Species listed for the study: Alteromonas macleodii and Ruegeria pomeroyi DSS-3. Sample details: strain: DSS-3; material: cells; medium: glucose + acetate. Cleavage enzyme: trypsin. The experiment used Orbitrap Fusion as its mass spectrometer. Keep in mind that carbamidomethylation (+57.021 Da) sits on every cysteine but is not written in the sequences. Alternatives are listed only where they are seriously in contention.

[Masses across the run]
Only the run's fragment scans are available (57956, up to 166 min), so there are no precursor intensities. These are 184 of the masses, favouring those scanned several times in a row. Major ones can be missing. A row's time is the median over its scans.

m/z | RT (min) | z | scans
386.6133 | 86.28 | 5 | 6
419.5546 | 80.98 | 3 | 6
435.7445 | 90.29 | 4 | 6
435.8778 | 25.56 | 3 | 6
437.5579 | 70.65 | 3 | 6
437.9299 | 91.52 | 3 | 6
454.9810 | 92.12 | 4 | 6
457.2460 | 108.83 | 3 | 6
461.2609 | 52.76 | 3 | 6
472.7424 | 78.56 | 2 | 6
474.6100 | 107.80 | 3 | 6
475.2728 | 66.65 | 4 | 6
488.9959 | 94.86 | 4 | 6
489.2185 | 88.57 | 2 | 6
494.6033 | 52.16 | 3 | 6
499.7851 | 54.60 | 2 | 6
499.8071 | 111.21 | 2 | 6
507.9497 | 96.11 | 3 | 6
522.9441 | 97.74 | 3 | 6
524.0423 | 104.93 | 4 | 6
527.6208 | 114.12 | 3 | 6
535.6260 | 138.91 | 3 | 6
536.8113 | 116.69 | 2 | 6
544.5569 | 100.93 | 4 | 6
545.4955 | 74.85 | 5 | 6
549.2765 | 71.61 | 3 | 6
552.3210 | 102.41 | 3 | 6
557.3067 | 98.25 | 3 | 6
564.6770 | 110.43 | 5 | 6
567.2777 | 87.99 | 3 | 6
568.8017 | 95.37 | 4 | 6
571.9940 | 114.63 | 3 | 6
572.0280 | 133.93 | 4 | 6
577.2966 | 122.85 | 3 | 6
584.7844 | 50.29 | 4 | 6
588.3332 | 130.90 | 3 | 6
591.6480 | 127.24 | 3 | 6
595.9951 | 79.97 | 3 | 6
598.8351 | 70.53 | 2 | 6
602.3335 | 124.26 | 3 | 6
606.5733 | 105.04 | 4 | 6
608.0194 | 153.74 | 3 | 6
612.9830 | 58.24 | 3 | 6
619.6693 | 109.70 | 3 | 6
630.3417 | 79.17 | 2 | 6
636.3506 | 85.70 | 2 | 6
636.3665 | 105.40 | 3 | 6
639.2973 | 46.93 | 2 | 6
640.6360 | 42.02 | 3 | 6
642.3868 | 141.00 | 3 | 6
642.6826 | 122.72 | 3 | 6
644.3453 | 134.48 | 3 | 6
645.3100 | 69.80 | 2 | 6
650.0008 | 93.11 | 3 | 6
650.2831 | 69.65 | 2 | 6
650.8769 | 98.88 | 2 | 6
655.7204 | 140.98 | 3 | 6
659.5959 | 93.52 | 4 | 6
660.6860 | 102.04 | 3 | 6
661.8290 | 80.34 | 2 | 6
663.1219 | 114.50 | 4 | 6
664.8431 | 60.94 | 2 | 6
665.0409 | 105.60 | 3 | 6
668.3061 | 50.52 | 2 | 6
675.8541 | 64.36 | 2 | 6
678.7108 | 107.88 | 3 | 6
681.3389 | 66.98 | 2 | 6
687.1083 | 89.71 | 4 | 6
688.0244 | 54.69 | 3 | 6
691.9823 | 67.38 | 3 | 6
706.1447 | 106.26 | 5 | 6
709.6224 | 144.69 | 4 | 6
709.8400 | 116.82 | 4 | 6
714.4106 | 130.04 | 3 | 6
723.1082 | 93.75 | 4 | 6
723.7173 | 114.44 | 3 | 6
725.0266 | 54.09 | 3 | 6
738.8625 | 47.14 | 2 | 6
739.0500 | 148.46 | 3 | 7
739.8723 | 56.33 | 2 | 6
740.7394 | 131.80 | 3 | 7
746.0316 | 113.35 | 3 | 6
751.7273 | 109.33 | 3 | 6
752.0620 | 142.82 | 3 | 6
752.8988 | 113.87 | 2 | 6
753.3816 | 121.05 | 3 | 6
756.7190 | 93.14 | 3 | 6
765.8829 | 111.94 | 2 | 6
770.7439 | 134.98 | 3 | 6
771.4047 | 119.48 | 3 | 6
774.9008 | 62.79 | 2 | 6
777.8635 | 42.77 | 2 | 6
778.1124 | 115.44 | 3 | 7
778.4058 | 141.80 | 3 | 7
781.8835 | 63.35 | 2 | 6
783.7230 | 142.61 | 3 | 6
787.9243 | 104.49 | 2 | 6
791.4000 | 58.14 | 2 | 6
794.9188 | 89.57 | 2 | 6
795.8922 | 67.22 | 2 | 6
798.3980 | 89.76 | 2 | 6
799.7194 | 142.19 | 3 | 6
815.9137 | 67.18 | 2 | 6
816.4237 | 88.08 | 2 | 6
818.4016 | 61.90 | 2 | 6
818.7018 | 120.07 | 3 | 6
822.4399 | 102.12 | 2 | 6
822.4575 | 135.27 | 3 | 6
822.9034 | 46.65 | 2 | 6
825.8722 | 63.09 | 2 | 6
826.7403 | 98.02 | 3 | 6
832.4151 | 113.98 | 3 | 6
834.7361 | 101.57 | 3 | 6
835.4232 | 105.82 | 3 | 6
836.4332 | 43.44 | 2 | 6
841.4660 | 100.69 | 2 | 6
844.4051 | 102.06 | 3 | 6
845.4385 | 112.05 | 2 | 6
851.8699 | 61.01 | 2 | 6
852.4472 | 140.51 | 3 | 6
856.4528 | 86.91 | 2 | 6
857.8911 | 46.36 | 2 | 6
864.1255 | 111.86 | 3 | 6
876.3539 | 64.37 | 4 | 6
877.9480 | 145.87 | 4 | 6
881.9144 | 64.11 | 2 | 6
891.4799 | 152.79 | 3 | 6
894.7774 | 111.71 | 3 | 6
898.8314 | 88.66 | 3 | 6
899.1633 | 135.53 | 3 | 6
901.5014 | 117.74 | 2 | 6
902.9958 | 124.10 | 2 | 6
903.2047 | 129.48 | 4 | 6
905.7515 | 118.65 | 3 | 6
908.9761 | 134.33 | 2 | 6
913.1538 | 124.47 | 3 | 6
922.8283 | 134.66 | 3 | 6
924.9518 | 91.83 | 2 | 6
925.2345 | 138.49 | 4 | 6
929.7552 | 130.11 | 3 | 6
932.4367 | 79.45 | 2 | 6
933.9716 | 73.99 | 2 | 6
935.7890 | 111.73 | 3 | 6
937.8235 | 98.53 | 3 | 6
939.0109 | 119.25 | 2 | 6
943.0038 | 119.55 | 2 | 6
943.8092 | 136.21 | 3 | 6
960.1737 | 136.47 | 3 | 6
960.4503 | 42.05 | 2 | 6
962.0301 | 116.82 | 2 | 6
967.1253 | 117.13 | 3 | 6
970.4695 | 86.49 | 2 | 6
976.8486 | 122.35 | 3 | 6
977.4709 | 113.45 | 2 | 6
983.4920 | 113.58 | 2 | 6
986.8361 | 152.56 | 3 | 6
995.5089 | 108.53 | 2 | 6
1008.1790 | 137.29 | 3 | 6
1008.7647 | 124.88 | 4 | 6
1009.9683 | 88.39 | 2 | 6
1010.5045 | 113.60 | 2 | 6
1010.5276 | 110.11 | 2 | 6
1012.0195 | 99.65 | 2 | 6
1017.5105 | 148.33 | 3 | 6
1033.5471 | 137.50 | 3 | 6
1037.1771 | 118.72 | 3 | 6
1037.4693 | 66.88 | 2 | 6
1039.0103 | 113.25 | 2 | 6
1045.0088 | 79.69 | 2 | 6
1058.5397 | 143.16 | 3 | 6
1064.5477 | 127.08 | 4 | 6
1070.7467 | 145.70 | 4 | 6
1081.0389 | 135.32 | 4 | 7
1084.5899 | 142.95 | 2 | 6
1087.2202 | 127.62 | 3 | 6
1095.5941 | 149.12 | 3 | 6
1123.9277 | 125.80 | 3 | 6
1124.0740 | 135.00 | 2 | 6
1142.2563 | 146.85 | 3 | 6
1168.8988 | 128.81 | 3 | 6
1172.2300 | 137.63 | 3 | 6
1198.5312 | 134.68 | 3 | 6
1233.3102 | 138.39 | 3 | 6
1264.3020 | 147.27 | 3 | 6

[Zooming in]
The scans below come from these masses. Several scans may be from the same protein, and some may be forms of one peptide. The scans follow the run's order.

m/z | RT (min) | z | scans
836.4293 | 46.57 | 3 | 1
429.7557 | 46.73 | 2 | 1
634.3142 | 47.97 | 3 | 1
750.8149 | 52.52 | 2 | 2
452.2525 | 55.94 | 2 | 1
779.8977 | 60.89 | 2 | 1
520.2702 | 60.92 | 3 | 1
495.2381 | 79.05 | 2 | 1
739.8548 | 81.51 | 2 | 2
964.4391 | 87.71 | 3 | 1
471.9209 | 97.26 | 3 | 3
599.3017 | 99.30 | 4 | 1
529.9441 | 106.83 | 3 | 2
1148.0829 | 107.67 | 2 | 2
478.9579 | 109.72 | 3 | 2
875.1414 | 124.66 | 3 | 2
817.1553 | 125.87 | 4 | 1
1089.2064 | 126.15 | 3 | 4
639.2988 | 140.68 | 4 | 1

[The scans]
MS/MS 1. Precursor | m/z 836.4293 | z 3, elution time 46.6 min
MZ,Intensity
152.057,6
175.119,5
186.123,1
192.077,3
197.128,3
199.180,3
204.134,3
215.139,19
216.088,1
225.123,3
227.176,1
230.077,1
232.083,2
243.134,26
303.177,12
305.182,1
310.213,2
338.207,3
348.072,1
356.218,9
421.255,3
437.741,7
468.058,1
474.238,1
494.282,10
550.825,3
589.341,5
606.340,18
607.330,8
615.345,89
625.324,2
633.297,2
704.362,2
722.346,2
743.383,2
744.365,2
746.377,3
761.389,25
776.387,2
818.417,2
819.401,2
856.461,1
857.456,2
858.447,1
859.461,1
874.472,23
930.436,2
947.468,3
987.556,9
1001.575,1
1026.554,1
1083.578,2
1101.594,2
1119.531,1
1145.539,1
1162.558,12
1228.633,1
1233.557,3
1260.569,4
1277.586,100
Leading candidate: none found

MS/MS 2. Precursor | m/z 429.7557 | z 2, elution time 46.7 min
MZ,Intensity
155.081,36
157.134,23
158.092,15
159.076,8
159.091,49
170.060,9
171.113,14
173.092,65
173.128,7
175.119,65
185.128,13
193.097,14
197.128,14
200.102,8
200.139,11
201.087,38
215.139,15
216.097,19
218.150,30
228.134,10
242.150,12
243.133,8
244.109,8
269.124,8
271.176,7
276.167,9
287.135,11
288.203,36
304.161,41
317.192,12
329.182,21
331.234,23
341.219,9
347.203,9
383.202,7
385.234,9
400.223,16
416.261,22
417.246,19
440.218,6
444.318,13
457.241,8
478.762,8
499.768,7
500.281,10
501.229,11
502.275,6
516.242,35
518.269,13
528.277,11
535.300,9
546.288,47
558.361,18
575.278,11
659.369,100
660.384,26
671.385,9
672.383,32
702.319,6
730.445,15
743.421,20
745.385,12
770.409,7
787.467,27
Leading candidate: AGATNLLAK
Assignment confidence: very likely, 90%
Also possible: nothing close
Source protein: Glycosyltransferase 61 catalytic domain-containing protein (SPO3864, Q5LLQ7)
What each peak is: 200.102 b3; 200.139 y2-H2O; 218.150 y2; 331.234 y3; 385.234 y8-H2O 2+; 444.318 y4; 500.281 a6; 528.277 b6; 558.361 y5; 730.445 y7; 787.467 y8

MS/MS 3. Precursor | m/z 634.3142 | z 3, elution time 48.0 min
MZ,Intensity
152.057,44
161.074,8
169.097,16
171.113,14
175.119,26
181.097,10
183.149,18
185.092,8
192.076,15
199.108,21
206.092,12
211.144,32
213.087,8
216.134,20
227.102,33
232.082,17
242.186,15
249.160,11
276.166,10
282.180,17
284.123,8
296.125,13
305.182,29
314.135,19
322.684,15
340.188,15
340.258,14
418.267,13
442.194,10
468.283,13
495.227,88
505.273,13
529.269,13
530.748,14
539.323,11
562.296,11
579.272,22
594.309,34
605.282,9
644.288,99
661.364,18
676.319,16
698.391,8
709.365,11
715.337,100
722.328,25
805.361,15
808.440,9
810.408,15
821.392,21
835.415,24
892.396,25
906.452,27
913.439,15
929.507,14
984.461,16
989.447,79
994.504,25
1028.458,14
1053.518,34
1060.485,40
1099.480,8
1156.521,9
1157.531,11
Leading candidate: RAATEDAPTDQTPEIKAS
Assignment confidence: near certain, 99%
Also possible: nothing close
Source protein: Glycosyltransferase 61 catalytic domain-containing protein (SPO3864, Q5LLQ7)
What each peak is: 284.123 internal-DAP; 305.182 y3; 314.135 b6-NH3 2+; 322.684 y6 2+; 340.188 internal-PEI; 418.267 y4; 442.194 internal-PTDQ; 468.283 internal-PEIK; 529.269 b5; 644.288 b6; 715.337 b7; 913.439 b9; 1028.458 b10; 1156.521 b11; 1157.531 b11 isotope

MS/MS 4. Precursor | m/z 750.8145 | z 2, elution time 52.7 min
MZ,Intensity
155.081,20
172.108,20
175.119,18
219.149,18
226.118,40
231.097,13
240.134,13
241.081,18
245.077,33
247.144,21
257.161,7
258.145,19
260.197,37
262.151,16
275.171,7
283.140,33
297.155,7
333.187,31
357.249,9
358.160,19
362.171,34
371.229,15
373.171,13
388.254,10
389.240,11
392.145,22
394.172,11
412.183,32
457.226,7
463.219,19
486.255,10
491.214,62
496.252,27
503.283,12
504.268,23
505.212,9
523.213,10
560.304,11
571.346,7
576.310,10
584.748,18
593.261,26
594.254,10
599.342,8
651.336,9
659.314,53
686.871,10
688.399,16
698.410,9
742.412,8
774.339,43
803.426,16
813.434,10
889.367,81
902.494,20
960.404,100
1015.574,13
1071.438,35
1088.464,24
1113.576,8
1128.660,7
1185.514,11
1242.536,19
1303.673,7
Leading candidate: EEGPQADDYYASR
Assignment confidence: near certain, 99%
Also possible: nothing close
Source protein: Pyridoxine/pyridoxamine 5'-phosphate oxidase (pdxH, Q5LRI7)
What each peak is: 155.081 internal-GP; 175.119 y1; 226.118 internal-PQ; 231.097 a2; 241.081 b2-H2O; 262.151 y2; 283.140 internal-GPQ; 297.155 internal-PQA; 333.187 y3; 412.183 internal-EGPQ; 496.252 y4; 523.213 b5-H2O; 584.748 y10-NH3 2+; 593.261 y10 2+; 594.254 b6-H2O; 659.314 y5; 774.339 y6; 889.367 y7; 960.404 y8; 1071.438 y9-NH3; 1088.464 y9; 1185.514 y10; 1242.536 y11
Probable co-eluting peptide: KEDLLVDKGDLQK (2+), giving 258.145 b2; 275.171 y2; 373.171 b3; 388.254 y3; 486.255 b4; 503.283 y4; 560.304 y5; 599.342 b5; 688.399 y6; 698.410 b6; 803.426 y7; 813.434 b7; 902.494 y8; 1015.574 y9; 1113.576 b10; 1128.660 y10

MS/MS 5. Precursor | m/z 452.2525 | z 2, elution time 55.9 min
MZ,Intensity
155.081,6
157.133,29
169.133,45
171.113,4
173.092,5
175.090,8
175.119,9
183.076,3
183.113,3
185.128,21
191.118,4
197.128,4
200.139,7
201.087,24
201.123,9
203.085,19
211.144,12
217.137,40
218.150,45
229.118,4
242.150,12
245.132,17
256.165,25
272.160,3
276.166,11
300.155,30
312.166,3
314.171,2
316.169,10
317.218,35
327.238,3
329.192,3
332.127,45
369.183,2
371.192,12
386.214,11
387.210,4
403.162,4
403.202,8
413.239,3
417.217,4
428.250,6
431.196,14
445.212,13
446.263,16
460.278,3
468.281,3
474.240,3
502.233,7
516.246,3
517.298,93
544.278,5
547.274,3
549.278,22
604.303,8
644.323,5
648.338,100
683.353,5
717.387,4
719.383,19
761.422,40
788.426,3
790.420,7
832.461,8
Leading candidate: AALMAEVAK
Assignment confidence: near certain, 99%
Also possible: nothing close
Source protein: Pyridoxine/pyridoxamine 5'-phosphate oxidase (pdxH, Q5LRI7)
What each peak is: 157.133 internal-AL-CO; 171.113 internal-VA; 173.092 internal-AE-CO; 175.090 internal-MA-CO; 183.076 internal-AE-H2O; 185.128 internal-AL; 200.139 y2-H2O; 201.087 internal-AE; 201.123 y2-NH3; 203.085 internal-MA; 217.137 internal-LM-CO; 218.150 y2; 229.118 internal-EV; 245.132 internal-LM; 256.165 b3; 300.155 internal-AEV; 316.169 internal-ALM; 317.218 y3; 332.127 internal-MAE; 371.192 internal-AEVA; 387.210 b4; 428.250 y4-H2O; 431.196 internal-MAEV; 445.212 internal-LMAE; 446.263 y4; 517.298 y5; 648.338 y6; 761.422 y7; 832.461 y8

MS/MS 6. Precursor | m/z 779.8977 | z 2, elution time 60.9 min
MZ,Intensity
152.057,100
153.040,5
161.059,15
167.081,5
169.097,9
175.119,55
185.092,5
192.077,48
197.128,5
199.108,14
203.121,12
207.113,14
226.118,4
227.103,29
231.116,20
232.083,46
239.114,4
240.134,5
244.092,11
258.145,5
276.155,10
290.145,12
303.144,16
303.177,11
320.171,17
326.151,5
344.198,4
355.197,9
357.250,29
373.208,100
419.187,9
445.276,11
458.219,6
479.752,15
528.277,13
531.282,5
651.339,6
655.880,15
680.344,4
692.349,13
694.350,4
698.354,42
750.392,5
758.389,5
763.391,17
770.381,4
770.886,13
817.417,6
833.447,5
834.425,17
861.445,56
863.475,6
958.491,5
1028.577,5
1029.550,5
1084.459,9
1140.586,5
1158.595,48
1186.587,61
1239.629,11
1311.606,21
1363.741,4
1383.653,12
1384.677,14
Leading candidate: YRPLTTEPPMPEK
Assignment confidence: near certain, 99%
Also possible: nothing close
Source protein: Glycosyltransferase 61 catalytic domain-containing protein (SPO3864, Q5LLQ7)
What each peak is: 258.145 y2-H2O; 276.155 y2; 303.144 b2-NH3; 320.171 b2; 326.151 internal-PPM; 355.197 y3-H2O; 373.208 y3; 479.752 b8 2+; 528.277 b9 2+; 680.344 y6-H2O; 698.354 y6; 770.886 precursor-H2O 2+; 833.447 a7; 861.445 b7; 958.491 b8; 1158.595 a10; 1186.587 b10; 1239.629 y11

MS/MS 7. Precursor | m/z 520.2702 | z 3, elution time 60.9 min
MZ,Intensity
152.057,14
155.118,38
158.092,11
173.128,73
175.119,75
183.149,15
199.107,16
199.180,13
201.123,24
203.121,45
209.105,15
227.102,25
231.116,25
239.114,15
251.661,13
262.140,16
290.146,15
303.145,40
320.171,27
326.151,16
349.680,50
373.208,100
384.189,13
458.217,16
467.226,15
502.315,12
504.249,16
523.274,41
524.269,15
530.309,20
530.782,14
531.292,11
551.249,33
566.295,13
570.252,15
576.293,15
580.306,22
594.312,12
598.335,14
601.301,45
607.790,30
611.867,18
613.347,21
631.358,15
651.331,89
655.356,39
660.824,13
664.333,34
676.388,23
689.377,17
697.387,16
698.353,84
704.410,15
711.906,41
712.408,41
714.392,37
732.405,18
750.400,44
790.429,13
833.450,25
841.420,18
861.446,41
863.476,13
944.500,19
The same neutral mass as scan 6, in a different charge state and at about the same time. Shared peaks include that scan's b2, b7, y3 and y6.
Leading candidate: YRPLTTEPPMPEK
Assignment confidence: near certain, 99%
Also possible: nothing close
Source protein: Glycosyltransferase 61 catalytic domain-containing protein (SPO3864, Q5LLQ7)
What each peak is: 303.145 b2-NH3; 320.171 b2; 326.151 internal-PPM; 349.680 y6 2+; 373.208 y3; 502.315 a4; 504.249 y4; 530.309 b4; 601.301 y5; 613.347 b5-H2O; 631.358 b5; 698.353 y6; 704.410 a6; 714.392 b6-H2O; 732.405 b6; 833.450 a7; 861.446 b7
Probable co-eluting peptide: VPASGATLIVGAPNHR (3+), giving 175.119 y1; 523.274 y4; 594.312 y5; 651.331 y6; 697.387 b8; 750.400 y7

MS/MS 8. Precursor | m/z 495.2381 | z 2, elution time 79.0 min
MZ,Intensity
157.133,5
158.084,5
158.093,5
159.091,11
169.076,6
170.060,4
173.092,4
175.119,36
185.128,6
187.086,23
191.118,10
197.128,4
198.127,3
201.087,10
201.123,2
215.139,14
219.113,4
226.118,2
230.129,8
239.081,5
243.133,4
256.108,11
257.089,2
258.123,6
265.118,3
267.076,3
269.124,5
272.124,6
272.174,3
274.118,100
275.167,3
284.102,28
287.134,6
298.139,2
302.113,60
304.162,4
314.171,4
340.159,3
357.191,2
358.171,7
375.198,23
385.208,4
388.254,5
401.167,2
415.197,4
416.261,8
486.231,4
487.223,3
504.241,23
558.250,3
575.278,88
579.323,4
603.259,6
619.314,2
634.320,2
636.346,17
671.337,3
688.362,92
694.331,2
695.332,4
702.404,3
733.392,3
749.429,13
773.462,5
Leading candidate: DWLAEAER
Assignment confidence: near certain, 99%
Also possible: nothing close
Source protein: Pyridoxine/pyridoxamine 5'-phosphate oxidase (pdxH, Q5LRI7)
What each peak is: 157.133 internal-LA-CO; 158.093 y1-NH3; 159.091 immonium W; 173.092 internal-AE-CO; 175.119 y1; 185.128 internal-LA; 201.087 internal-AE; 272.124 internal-AEA; 274.118 a2; 284.102 b2-H2O; 287.134 y2-NH3; 302.113 b2; 304.162 y2; 314.171 internal-LAE; 357.191 y3-H2O; 358.171 y3-NH3; 375.198 y3; 385.208 internal-LAEA; 401.167 internal-AEAE; 415.197 b3; 486.231 b4; 504.241 y4; 558.250 y5-NH3; 575.278 y5; 671.337 y6-NH3; 688.362 y6

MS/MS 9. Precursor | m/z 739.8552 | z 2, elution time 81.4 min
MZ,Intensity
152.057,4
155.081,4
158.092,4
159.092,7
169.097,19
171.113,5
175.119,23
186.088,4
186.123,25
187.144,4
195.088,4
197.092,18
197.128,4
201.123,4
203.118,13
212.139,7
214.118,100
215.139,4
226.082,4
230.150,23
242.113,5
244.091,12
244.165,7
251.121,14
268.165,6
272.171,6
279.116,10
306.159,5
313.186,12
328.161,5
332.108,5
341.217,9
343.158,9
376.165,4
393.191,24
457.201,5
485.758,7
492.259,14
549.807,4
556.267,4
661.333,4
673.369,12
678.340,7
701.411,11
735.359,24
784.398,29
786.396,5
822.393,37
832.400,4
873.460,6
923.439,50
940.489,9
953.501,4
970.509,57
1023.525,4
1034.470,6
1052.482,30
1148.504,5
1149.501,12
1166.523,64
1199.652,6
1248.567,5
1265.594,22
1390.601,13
Leading candidate: VNVNETSGWVSMR
Assignment confidence: near certain, 99%
Also possible: nothing close
Source protein: SH3b domain-containing protein (SPO0041, Q5LWJ8)
What each peak is: 158.092 y1-NH3; 159.092 immonium W; 175.119 y1; 186.123 a2; 197.092 b2-NH3; 214.118 b2; 226.082 internal-NE-H2O; 244.091 internal-NE; 306.159 y2; 313.186 b3; 328.161 internal-NVN; 343.158 internal-VNE; 376.165 y3-NH3; 393.191 y3; 457.201 internal-NVNE; 492.259 y4; 556.267 b5; 678.340 y5; 735.359 y6; 822.393 y7; 923.439 y8; 1034.470 y9-H2O; 1052.482 y9; 1148.504 y10-H2O; 1149.501 y10-NH3; 1166.523 y10; 1248.567 y11-NH3; 1265.594 y11

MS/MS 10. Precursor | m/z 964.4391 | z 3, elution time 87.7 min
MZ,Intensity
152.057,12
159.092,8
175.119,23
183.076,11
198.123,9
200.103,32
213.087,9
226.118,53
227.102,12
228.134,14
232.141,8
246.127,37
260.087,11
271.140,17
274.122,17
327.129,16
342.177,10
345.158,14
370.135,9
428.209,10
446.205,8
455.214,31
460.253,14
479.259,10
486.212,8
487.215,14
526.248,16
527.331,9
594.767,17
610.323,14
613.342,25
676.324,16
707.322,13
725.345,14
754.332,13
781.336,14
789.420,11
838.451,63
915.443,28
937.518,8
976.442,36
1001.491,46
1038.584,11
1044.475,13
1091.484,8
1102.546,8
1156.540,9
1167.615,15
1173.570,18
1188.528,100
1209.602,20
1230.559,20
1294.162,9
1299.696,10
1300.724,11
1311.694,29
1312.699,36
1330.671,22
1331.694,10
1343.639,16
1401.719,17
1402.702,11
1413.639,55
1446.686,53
Leading candidate: AQAPELDPNDPTTQPQPDGGWSEGLDR
Assignment confidence: very likely, 90%
Also possible: nothing close
Source protein: Glycosyltransferase 61 catalytic domain-containing protein (SPO3864, Q5LLQ7)
What each peak is: 159.092 immonium W; 175.119 y1; 183.076 b2-NH3; 200.103 b2; 271.140 b3; 327.129 internal-DPN; 455.214 internal-PELD; 460.253 y4; 594.767 y11 2+; 610.323 b6; 676.324 y6; 707.322 y13 2+; 725.345 b7; 976.442 y9; 1091.484 y10; 1188.528 y11; 1413.639 y13

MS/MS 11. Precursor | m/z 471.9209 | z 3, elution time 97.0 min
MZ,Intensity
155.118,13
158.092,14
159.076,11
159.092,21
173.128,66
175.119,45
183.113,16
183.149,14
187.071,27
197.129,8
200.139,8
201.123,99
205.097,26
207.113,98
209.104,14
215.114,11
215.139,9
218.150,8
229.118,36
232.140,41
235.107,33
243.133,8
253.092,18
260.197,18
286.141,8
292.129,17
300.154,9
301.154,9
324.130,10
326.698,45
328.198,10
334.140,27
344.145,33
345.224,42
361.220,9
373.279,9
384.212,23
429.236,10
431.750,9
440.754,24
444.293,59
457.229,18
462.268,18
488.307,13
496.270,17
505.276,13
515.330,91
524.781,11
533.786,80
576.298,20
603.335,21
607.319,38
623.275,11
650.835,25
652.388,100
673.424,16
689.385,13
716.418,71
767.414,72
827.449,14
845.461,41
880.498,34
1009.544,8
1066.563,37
Leading candidate: LSFGELDHAVIGR
Assignment confidence: near certain, 99%
Also possible: nothing close
Source protein: Glycosyltransferase 61 catalytic domain-containing protein (SPO3864, Q5LLQ7)
What each peak is: 158.092 y1-NH3; 159.076 internal-GE-CO; 173.128 a2; 175.119 y1; 183.113 b2-H2O; 187.071 internal-GE; 201.123 b2; 205.097 internal-FG; 207.113 internal-SF-CO; 209.104 internal-HA; 215.114 y2-NH3; 215.139 internal-EL-CO; 232.140 y2; 235.107 internal-SF; 243.133 internal-EL; 253.092 internal-DH; 292.129 internal-SFG; 300.154 internal-GEL; 324.130 internal-DHA; 326.698 y6 2+; 328.198 y3-NH3; 334.140 internal-FGE; 345.224 y3; 384.212 y7 2+; 431.750 y8-H2O 2+; 440.754 y8 2+; 444.293 y4; 496.270 y9-H2O 2+; 505.276 y9 2+; 515.330 y5; 524.781 y10-H2O 2+; 533.786 y10 2+; 607.319 y11 2+; 650.835 y12 2+; 652.388 y6; 767.414 y7; 880.498 y8; 1009.544 y9; 1066.563 y10
Probable co-eluting peptide: VELDDLLK (2+), giving 229.118 b2; 260.197 y2; 373.279 y3; 457.229 b4; 488.307 y4; 603.335 y5; 716.418 y6; 845.461 y7

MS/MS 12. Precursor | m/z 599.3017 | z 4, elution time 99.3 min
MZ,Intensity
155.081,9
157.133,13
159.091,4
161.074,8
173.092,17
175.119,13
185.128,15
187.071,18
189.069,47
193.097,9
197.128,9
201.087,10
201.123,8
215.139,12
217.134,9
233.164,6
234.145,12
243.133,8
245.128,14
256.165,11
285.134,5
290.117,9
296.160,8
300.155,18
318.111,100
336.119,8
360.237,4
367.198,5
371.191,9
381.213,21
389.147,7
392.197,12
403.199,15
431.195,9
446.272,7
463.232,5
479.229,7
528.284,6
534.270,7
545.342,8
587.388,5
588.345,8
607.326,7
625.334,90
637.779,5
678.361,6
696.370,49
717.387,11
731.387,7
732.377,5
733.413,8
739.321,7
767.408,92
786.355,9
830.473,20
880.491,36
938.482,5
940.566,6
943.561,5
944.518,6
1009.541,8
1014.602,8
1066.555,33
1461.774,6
Leading candidate: AEGYDIFHPEKYNLETQLAR
Assignment confidence: very likely, 90%
Also possible: nothing close
Source protein: Glycosyltransferase 61 catalytic domain-containing protein (SPO3864, Q5LLQ7)
What each peak is: 173.092 a2; 175.119 y1; 201.087 b2; 588.345 y5; 717.387 y6; 731.387 y12 2+; 830.473 y7; 944.518 y8; 1461.774 y12
Probable co-eluting peptide: MGEIAAPFFSK (2+), giving 189.069 b2; 234.145 y2; 318.111 b3; 381.213 y3; 431.195 b4; 528.284 y4; 625.334 y5; 696.370 y6; 767.408 y7; 880.491 y8; 1009.541 y9; 1066.555 y10

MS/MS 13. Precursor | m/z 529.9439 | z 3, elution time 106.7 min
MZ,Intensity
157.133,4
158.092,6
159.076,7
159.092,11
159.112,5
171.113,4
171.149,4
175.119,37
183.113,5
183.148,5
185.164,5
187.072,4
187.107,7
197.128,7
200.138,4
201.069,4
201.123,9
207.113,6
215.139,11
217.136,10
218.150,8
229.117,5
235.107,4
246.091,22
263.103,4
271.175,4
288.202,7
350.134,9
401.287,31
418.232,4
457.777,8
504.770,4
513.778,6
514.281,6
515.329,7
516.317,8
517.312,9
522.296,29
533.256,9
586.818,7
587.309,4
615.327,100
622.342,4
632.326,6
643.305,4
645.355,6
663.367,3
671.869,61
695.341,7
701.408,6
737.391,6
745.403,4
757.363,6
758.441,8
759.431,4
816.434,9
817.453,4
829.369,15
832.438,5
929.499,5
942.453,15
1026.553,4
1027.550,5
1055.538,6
Leading candidate: GGMLGEERLEDLLR
Assignment confidence: near certain, 99%
Also possible: nothing close
Source protein: Glycosyltransferase 61 catalytic domain-containing protein (SPO3864, Q5LLQ7)
What each peak is: 158.092 y1-NH3; 159.076 internal-GE-CO; 171.113 internal-LG; 175.119 y1; 187.072 internal-GE; 201.123 internal-DL-CO; 229.117 internal-DL; 246.091 b3; 271.175 y2-NH3; 288.202 y2; 401.287 y3; 457.777 y7 2+; 513.778 y8-NH3 2+; 514.281 y8-NH3 2+ isotope; 516.317 y4; 522.296 y8 2+; 586.818 y9 2+; 615.327 y10 2+; 645.355 y5; 671.869 y11 2+; 737.391 y12 2+; 758.441 y6; 1026.553 y8-NH3
Probable co-eluting peptide: VSFDLPPSLVDAEAK (3+), giving 187.107 b2; 218.150 y2; 418.232 y4; 533.256 y5; 632.326 y6; 832.438 y8; 929.499 y9

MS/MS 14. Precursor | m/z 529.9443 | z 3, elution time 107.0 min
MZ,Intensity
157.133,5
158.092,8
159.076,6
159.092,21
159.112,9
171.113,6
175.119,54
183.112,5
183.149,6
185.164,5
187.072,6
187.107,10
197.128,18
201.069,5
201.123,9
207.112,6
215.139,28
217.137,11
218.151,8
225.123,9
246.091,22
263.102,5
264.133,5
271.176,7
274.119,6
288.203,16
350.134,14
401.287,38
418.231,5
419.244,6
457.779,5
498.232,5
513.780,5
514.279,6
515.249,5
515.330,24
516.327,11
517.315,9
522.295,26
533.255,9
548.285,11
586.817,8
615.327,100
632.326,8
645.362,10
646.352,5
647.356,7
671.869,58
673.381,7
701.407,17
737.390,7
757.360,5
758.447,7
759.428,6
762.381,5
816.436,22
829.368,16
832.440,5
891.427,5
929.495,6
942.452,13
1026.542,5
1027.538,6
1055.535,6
Same precursor as scan 13 and at about the same time. The peaks in common include that scan's y5, y6, y7 2+, y8 2+, y9 2+, y10 2+, y11 2+ and y12 2+.
Leading candidate: GGMLGEERLEDLLR
Assignment confidence: near certain, 99%
Also possible: nothing close
Source protein: Glycosyltransferase 61 catalytic domain-containing protein (SPO3864, Q5LLQ7)
What each peak is: 158.092 y1-NH3; 159.076 internal-GE-CO; 171.113 internal-LG; 175.119 y1; 187.072 internal-GE; 246.091 b3; 271.176 y2-NH3; 288.203 y2; 401.287 y3; 457.779 y7 2+; 513.780 y8-NH3 2+; 514.279 y8-NH3 2+ isotope; 522.295 y8 2+; 586.817 y9 2+; 615.327 y10 2+; 645.362 y5; 671.869 y11 2+; 737.390 y12 2+; 758.447 y6
Probable co-eluting peptide: VSFDLPPSLVDAEAK (3+), giving 187.107 b2; 218.151 y2; 418.231 y4; 533.255 y5; 632.326 y6; 832.440 y8; 929.495 y9; 1026.542 y10

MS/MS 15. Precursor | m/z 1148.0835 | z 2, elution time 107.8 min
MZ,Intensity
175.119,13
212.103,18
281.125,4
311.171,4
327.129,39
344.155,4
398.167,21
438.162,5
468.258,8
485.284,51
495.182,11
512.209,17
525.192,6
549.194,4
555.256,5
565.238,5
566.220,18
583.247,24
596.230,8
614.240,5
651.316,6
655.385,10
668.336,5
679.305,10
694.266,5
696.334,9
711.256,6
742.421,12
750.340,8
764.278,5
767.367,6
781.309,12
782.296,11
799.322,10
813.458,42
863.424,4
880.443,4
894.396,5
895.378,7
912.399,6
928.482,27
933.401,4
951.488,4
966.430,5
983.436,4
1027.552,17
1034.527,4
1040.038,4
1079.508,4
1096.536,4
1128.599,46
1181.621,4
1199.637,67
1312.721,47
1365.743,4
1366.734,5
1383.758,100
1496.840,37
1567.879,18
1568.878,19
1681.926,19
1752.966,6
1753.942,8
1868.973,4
Leading candidate: SEPNDANAIALATVDASGLPNVR
Assignment confidence: near certain, 99%
Also possible: nothing close
Source protein: Pyridoxine/pyridoxamine 5'-phosphate oxidase (pdxH, Q5LRI7)
What each peak is: 175.119 y1; 212.103 internal-PN; 311.171 internal-PNV; 327.129 internal-PND; 398.167 internal-PNDA; 468.258 y4-NH3; 485.284 y4; 512.209 internal-PNDAN; 525.192 b5-H2O; 583.247 internal-PNDANA; 596.230 b6-H2O; 614.240 b6; 655.385 y6; 711.256 b7-NH3; 742.421 y7; 781.309 b8-H2O; 782.296 b8-NH3; 799.322 b8; 813.458 y8; 894.396 b9-H2O; 895.378 b9-NH3; 912.399 b9; 928.482 y9; 983.436 b10; 1027.552 y10; 1040.038 y21 2+; 1079.508 b11-NH3; 1096.536 b11; 1128.599 y11; 1181.621 y12-H2O; 1199.637 y12; 1312.721 y13; 1365.743 y14-H2O; 1366.734 y14-NH3; 1383.758 y14; 1496.840 y15; 1567.879 y16; 1568.878 y16 isotope; 1681.926 y17; 1752.966 y18

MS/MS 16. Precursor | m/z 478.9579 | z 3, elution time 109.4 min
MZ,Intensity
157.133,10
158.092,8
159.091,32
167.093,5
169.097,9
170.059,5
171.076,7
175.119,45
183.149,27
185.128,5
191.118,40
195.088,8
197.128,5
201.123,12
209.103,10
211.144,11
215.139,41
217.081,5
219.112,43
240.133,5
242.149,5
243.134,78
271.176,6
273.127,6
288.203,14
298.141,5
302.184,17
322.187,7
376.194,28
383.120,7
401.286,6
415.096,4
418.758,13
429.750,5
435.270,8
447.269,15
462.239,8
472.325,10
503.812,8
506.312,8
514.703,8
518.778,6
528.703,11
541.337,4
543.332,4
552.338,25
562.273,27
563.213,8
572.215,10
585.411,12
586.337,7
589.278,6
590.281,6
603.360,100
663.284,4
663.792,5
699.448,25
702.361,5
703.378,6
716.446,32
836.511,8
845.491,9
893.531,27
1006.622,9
Leading candidate: FALPLGHNLAILR
Assignment confidence: near certain, 99%
Also possible: nothing close
Source protein: SH3b domain-containing protein (SPO0041, Q5LWJ8)
What each peak is: 158.092 y1-NH3; 175.119 y1; 191.118 a2; 219.112 b2; 271.176 y2-NH3; 288.203 y2; 401.286 y3; 418.758 y7 2+; 447.269 y8 2+; 472.325 y4; 503.812 y9 2+; 552.338 y10 2+; 585.411 y5; 699.448 y6; 836.511 y7; 893.531 y8; 1006.622 y9
Probable co-eluting peptide: IEIPAFLR (2+), giving 243.134 b2; 435.270 y3; 506.312 y4; 603.360 y5; 716.446 y6; 845.491 y7

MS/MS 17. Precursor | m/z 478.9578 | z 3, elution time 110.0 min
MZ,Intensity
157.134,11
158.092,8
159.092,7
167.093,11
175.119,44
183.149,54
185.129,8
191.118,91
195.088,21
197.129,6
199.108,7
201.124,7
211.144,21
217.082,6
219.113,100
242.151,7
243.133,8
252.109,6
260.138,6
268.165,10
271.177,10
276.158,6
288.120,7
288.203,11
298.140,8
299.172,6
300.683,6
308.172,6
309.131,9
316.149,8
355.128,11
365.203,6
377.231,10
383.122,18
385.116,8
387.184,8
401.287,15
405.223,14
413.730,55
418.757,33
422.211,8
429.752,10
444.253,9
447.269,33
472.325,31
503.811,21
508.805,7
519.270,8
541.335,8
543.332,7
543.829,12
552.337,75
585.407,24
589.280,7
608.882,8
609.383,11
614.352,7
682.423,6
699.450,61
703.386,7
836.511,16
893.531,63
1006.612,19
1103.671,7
The same precursor as scan 16. Recurring here: scan 16's y6, y7, y7 2+, y8, y8 2+, y9, y9 2+ and y10 2+.
Leading candidate: FALPLGHNLAILR
Assignment confidence: near certain, 99%
Also possible: nothing close
Source protein: SH3b domain-containing protein (SPO0041, Q5LWJ8)
What each peak is: 157.134 internal-AL-CO; 158.092 y1-NH3; 167.093 internal-GH-CO; 175.119 y1; 183.149 internal-LP-CO; 185.129 internal-AL; 191.118 a2; 195.088 internal-GH; 211.144 internal-LP; 219.113 b2; 252.109 internal-HN; 268.165 internal-PLG; 271.177 y2-NH3; 288.203 y2; 299.172 internal-NLA; 308.172 internal-LGH; 309.131 internal-GHN; 401.287 y3; 405.223 internal-PLGH; 418.757 y7 2+; 422.211 internal-LGHN; 447.269 y8 2+; 472.325 y4; 503.811 y9 2+; 519.270 internal-PLGHN; 543.829 y10-NH3 2+; 552.337 y10 2+; 585.407 y5; 608.882 y11 2+; 609.383 y11 2+ isotope; 682.423 y6-NH3; 699.450 y6; 836.511 y7; 893.531 y8; 1006.612 y9; 1103.671 y10

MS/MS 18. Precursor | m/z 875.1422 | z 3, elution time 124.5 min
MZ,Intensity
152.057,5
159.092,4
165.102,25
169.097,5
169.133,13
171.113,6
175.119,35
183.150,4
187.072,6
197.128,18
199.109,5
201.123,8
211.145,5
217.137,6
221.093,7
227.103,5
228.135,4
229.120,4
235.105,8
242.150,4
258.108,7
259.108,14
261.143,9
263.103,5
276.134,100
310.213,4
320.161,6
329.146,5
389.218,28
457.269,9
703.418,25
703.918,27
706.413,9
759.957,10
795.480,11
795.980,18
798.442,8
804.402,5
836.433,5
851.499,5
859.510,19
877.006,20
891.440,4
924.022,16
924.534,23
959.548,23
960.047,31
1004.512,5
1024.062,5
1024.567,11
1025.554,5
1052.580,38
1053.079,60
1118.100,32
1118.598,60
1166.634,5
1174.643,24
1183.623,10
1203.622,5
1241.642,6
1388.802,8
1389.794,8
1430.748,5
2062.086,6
Leading candidate: FQIMGEAEQALPAGLLRPGAGLIDR
Assignment confidence: near certain, 99%
Also possible: nothing close
Source protein: SH3b domain-containing protein (SPO0041, Q5LWJ8)
What each peak is: 169.097 internal-PA; 171.113 internal-GL; 175.119 y1; 183.150 internal-LP-CO; 187.072 internal-GE; 201.123 internal-ID-CO; 211.145 internal-LP; 229.120 internal-ID; 242.150 internal-QI; 258.108 internal-EQ; 259.108 b2-NH3; 276.134 b2; 329.146 internal-AEQ; 389.218 b3; 703.418 y14 2+; 703.918 y14 2+ isotope; 759.957 y15 2+; 795.480 y16 2+; 795.980 y16 2+ isotope; 798.442 y8; 859.510 y17 2+; 924.022 y18 2+; 959.548 y19 2+; 960.047 y19 2+ isotope; 1024.062 y20 2+; 1024.567 y20 2+ isotope; 1052.580 y21 2+; 1053.079 y21 2+ isotope; 1118.100 y22 2+; 1118.598 y22 2+ isotope; 1174.643 y23 2+; 1388.802 y14-NH3

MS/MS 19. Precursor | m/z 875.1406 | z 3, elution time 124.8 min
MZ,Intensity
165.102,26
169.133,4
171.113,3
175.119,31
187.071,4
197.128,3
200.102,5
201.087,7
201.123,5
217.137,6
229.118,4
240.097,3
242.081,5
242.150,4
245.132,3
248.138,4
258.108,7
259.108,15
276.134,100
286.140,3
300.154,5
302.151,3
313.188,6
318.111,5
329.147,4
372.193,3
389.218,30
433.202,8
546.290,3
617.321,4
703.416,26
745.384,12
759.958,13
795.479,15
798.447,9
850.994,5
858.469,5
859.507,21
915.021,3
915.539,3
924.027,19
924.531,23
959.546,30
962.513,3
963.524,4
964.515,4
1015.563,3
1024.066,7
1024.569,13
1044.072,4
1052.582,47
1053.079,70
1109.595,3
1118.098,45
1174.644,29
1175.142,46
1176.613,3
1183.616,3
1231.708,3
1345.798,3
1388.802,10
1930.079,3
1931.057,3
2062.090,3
The same precursor as scan 18 and at about the same time. Shared peaks include that scan's y16 2+, y17 2+, y18 2+, y19 2+, y20 2+, y21 2+, y22 2+ and y23 2+.
Leading candidate: FQIMGEAEQALPAGLLRPGAGLIDR
Assignment confidence: near certain, 99%
Also possible: nothing close
Source protein: SH3b domain-containing protein (SPO0041, Q5LWJ8)
What each peak is: 171.113 internal-GL; 175.119 y1; 187.071 internal-GE; 200.102 internal-QA; 201.123 internal-ID-CO; 217.137 internal-IM-CO; 229.118 internal-ID; 240.097 internal-EQ-H2O; 242.150 internal-QI; 245.132 internal-IM; 248.138 a2; 258.108 internal-EQ; 259.108 b2-NH3; 276.134 b2; 302.151 internal-IMG; 313.188 internal-QAL; 318.111 internal-MGE; 329.147 internal-AEQ; 372.193 b3-NH3; 389.218 b3; 703.416 y14 2+; 759.958 y15 2+; 795.479 y16 2+; 798.447 y8; 850.994 y17-NH3 2+; 859.507 y17 2+; 915.021 y18-H2O 2+; 924.027 y18 2+; 924.531 y18 2+ isotope; 959.546 y19 2+; 1015.563 y20-NH3 2+; 1024.066 y20 2+; 1024.569 y20 2+ isotope; 1044.072 y21-NH3 2+; 1052.582 y21 2+; 1053.079 y21 2+ isotope; 1109.595 y22-NH3 2+; 1118.098 y22 2+; 1174.644 y23 2+; 1175.142 y23 2+ isotope; 1388.802 y14-NH3
Probable co-eluting peptide: EAVEQYGSSDSGASLGDILGAALKGDN (3+), giving 201.087 b2; 300.154 b3; 433.202 y4; 546.290 y5; 617.321 y6; 745.384 y8; 858.469 y9

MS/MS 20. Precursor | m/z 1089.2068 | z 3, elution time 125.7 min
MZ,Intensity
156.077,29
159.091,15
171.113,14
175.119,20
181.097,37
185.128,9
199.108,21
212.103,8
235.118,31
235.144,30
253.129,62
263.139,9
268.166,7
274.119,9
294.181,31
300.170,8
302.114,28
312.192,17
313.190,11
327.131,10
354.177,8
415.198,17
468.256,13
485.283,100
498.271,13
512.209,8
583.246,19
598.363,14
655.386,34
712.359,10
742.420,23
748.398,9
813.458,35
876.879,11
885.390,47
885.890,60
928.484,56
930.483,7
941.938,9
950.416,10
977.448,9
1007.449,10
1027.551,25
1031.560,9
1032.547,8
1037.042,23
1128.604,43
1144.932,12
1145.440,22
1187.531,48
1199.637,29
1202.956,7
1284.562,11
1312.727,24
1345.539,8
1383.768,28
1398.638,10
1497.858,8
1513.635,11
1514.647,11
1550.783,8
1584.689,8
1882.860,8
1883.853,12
Compared with scan 15, this peptide measures about 970.45 Da heavier. The peaks in common include scan 15's y7, y8, y9, y10, y11, y12, y13 and y14. Moved by the same mass: that scan's b6 to 1584.689 (b14 here), b9 to 1882.860 (b17 here).
Leading candidate: DWLAEAERSEPNDANAIALATVDASGLPNVR
Assignment confidence: near certain, 99%
Also possible: nothing close
Source protein: Pyridoxine/pyridoxamine 5'-phosphate oxidase (pdxH, Q5LRI7)
What each peak is: 159.091 immonium W; 171.113 internal-GL; 175.119 y1; 185.128 internal-LA; 212.103 internal-PN; 268.166 internal-GLP; 274.119 a2; 300.170 internal-WL; 302.114 b2; 327.131 internal-PND; 415.198 b3; 468.256 y4-NH3; 485.283 y4; 512.209 internal-PNDAN; 583.246 internal-PNDANA; 598.363 y5; 655.386 y6; 742.420 y7; 813.458 y8; 876.879 b16-NH3 2+; 885.390 b16 2+; 885.890 b16 2+ isotope; 928.484 y9; 941.938 b17 2+; 977.448 b18 2+; 1027.551 y10; 1128.604 y11; 1187.531 b10; 1199.637 y12; 1312.727 y13; 1383.768 y14; 1398.638 b12; 1584.689 b14; 1882.860 b17; 1883.853 b17 isotope

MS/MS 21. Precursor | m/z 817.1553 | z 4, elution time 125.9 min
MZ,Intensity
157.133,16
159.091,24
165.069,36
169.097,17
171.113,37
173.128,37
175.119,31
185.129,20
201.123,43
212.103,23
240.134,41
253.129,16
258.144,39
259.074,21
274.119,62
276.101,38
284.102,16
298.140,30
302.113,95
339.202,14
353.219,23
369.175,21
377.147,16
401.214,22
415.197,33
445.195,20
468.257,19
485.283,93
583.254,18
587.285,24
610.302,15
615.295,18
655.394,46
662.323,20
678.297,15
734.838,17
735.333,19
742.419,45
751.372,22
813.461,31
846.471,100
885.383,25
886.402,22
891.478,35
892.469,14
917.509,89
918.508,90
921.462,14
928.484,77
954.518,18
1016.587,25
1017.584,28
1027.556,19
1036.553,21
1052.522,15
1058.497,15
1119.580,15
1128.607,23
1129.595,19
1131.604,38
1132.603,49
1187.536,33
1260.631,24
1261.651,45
Same neutral mass as scan 20, at another charge and at about the same time. Recurring here: that scan's y1, y4, y6, y7, y8, y9, y10 and y11.
Leading candidate: DWLAEAERSEPNDANAIALATVDASGLPNVR
Assignment confidence: very likely, 90%
Also possible: nothing close
Source protein: Pyridoxine/pyridoxamine 5'-phosphate oxidase (pdxH, Q5LRI7)
What each peak is: 159.091 immonium W; 175.119 y1; 274.119 a2; 284.102 b2-H2O; 302.113 b2; 415.197 b3; 468.257 y4-NH3; 485.283 y4; 655.394 y6; 742.419 y7; 813.461 y8; 885.383 b16 2+; 928.484 y9; 1027.556 y10; 1058.497 b9; 1128.607 y11; 1187.536 b10
Probable co-eluting peptide: GISLEDVAPEAFAALK (2+), giving 171.113 b2; 258.144 b3; 615.295 b6; 846.471 y8; 917.509 y9; 1131.604 y11

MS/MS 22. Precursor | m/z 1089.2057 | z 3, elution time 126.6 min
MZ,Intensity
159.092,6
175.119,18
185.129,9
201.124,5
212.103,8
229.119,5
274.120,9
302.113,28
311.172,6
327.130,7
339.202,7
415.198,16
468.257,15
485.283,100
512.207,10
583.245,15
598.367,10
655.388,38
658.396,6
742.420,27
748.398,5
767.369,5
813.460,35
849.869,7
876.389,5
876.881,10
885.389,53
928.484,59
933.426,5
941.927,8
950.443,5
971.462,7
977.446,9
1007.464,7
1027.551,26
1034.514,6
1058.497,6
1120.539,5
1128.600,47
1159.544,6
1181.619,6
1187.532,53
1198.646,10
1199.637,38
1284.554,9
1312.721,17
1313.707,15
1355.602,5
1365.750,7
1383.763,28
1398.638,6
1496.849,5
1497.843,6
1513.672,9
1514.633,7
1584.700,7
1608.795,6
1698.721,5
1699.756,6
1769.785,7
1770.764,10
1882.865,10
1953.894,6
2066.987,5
Same neutral mass as scan 21, at another charge. Recurring here: scan 21's y1, y4, y6, y7, y8, y9, y10 and y11.
Leading candidate: DWLAEAERSEPNDANAIALATVDASGLPNVR
Assignment confidence: near certain, 99%
Also possible: nothing close
Source protein: Pyridoxine/pyridoxamine 5'-phosphate oxidase (pdxH, Q5LRI7)
What each peak is: 159.092 immonium W; 175.119 y1; 185.129 internal-LA; 201.124 internal-TV; 212.103 internal-PN; 274.120 a2; 302.113 b2; 311.172 internal-PNV; 327.130 internal-PND; 415.198 b3; 468.257 y4-NH3; 485.283 y4; 512.207 internal-PNDAN; 583.245 internal-PNDANA; 598.367 y5; 655.388 y6; 742.420 y7; 813.460 y8; 849.869 b15 2+; 876.389 b16-H2O 2+; 876.881 b16-NH3 2+; 885.389 b16 2+; 928.484 y9; 933.426 b17-NH3 2+; 941.927 b17 2+; 971.462 b8; 977.446 b18 2+; 1027.551 y10; 1058.497 b9; 1128.600 y11; 1159.544 a10; 1181.619 y12-H2O; 1187.532 b10; 1199.637 y12; 1312.721 y13; 1365.750 y14-H2O; 1383.763 y14; 1398.638 b12; 1496.849 y15; 1497.843 y15 isotope; 1513.672 b13; 1584.700 b14; 1698.721 b15; 1769.785 b16; 1882.865 b17; 1953.894 b18; 2066.987 b19

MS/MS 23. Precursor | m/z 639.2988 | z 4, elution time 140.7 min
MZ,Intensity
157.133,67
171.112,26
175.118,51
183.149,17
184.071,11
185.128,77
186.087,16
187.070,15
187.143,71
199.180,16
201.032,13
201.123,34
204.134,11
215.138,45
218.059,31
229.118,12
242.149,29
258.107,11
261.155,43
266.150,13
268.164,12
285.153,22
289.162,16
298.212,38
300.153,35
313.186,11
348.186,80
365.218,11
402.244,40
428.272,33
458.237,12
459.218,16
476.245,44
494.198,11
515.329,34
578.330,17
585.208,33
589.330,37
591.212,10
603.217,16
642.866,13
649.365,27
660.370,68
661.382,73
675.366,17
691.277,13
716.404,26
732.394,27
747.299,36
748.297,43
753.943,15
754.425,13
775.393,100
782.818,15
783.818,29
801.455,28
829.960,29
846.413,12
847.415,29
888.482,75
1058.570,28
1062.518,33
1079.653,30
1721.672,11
Leading candidate: no reliable match

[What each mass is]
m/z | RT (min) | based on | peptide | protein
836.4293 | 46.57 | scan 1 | no label | -
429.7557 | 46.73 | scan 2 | AGATNLLAK | Glycosyltransferase 61 catalytic domain-containing protein (Q5LLQ7)
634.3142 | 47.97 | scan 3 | RAATEDAPTDQTPEIKAS | Glycosyltransferase 61 catalytic domain-containing protein (Q5LLQ7)
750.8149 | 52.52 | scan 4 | EEGPQADDYYASR | pdxH
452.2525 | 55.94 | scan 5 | AALMAEVAK | pdxH
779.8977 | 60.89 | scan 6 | YRPLTTEPPMPEK | Glycosyltransferase 61 catalytic domain-containing protein (Q5LLQ7)
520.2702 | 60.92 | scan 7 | YRPLTTEPPMPEK | Glycosyltransferase 61 catalytic domain-containing protein (Q5LLQ7)
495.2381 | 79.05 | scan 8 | DWLAEAER | pdxH
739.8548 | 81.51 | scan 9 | VNVNETSGWVSMR | SH3b domain-containing protein (Q5LWJ8)
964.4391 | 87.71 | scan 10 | AQAPELDPNDPTTQPQPDGGWSEGLDR | Glycosyltransferase 61 catalytic domain-containing protein (Q5LLQ7)
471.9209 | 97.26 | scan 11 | LSFGELDHAVIGR | Glycosyltransferase 61 catalytic domain-containing protein (Q5LLQ7)
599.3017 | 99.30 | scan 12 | AEGYDIFHPEKYNLETQLAR | Glycosyltransferase 61 catalytic domain-containing protein (Q5LLQ7)
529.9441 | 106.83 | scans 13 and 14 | GGMLGEERLEDLLR | Glycosyltransferase 61 catalytic domain-containing protein (Q5LLQ7)
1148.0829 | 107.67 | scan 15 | SEPNDANAIALATVDASGLPNVR | pdxH
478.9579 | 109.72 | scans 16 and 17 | FALPLGHNLAILR | SH3b domain-containing protein (Q5LWJ8)
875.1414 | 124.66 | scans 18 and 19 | FQIMGEAEQALPAGLLRPGAGLIDR | SH3b domain-containing protein (Q5LWJ8)
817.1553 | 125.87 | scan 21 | DWLAEAERSEPNDANAIALATVDASGLPNVR | pdxH
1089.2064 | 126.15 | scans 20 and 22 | DWLAEAERSEPNDANAIALATVDASGLPNVR | pdxH
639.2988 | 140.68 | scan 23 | no label | -

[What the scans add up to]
- Scans 2, 3, 6, 7, 10, 11, 12, 13 and 14: 7 peptides of Glycosyltransferase 61 catalytic domain-containing protein (SPO3864, Q5LLQ7). These scans cover residues 2-28, 65-77, 213-246, 282-290, 321-333 and 392-409 of its 409 residues.
- Scans 4, 5, 8, 15, 20, 21 and 22: 5 peptides of Pyridoxine/pyridoxamine 5'-phosphate oxidase (pdxH, Q5LRI7). These scans cover residues 19-49, 103-115 and 136-144 of its 201 residues.
- Scans 9, 16, 17, 18 and 19: 3 peptides of SH3b domain-containing protein (SPO0041, Q5LWJ8). These scans cover residues 72-84 and 122-159 of its 194 residues.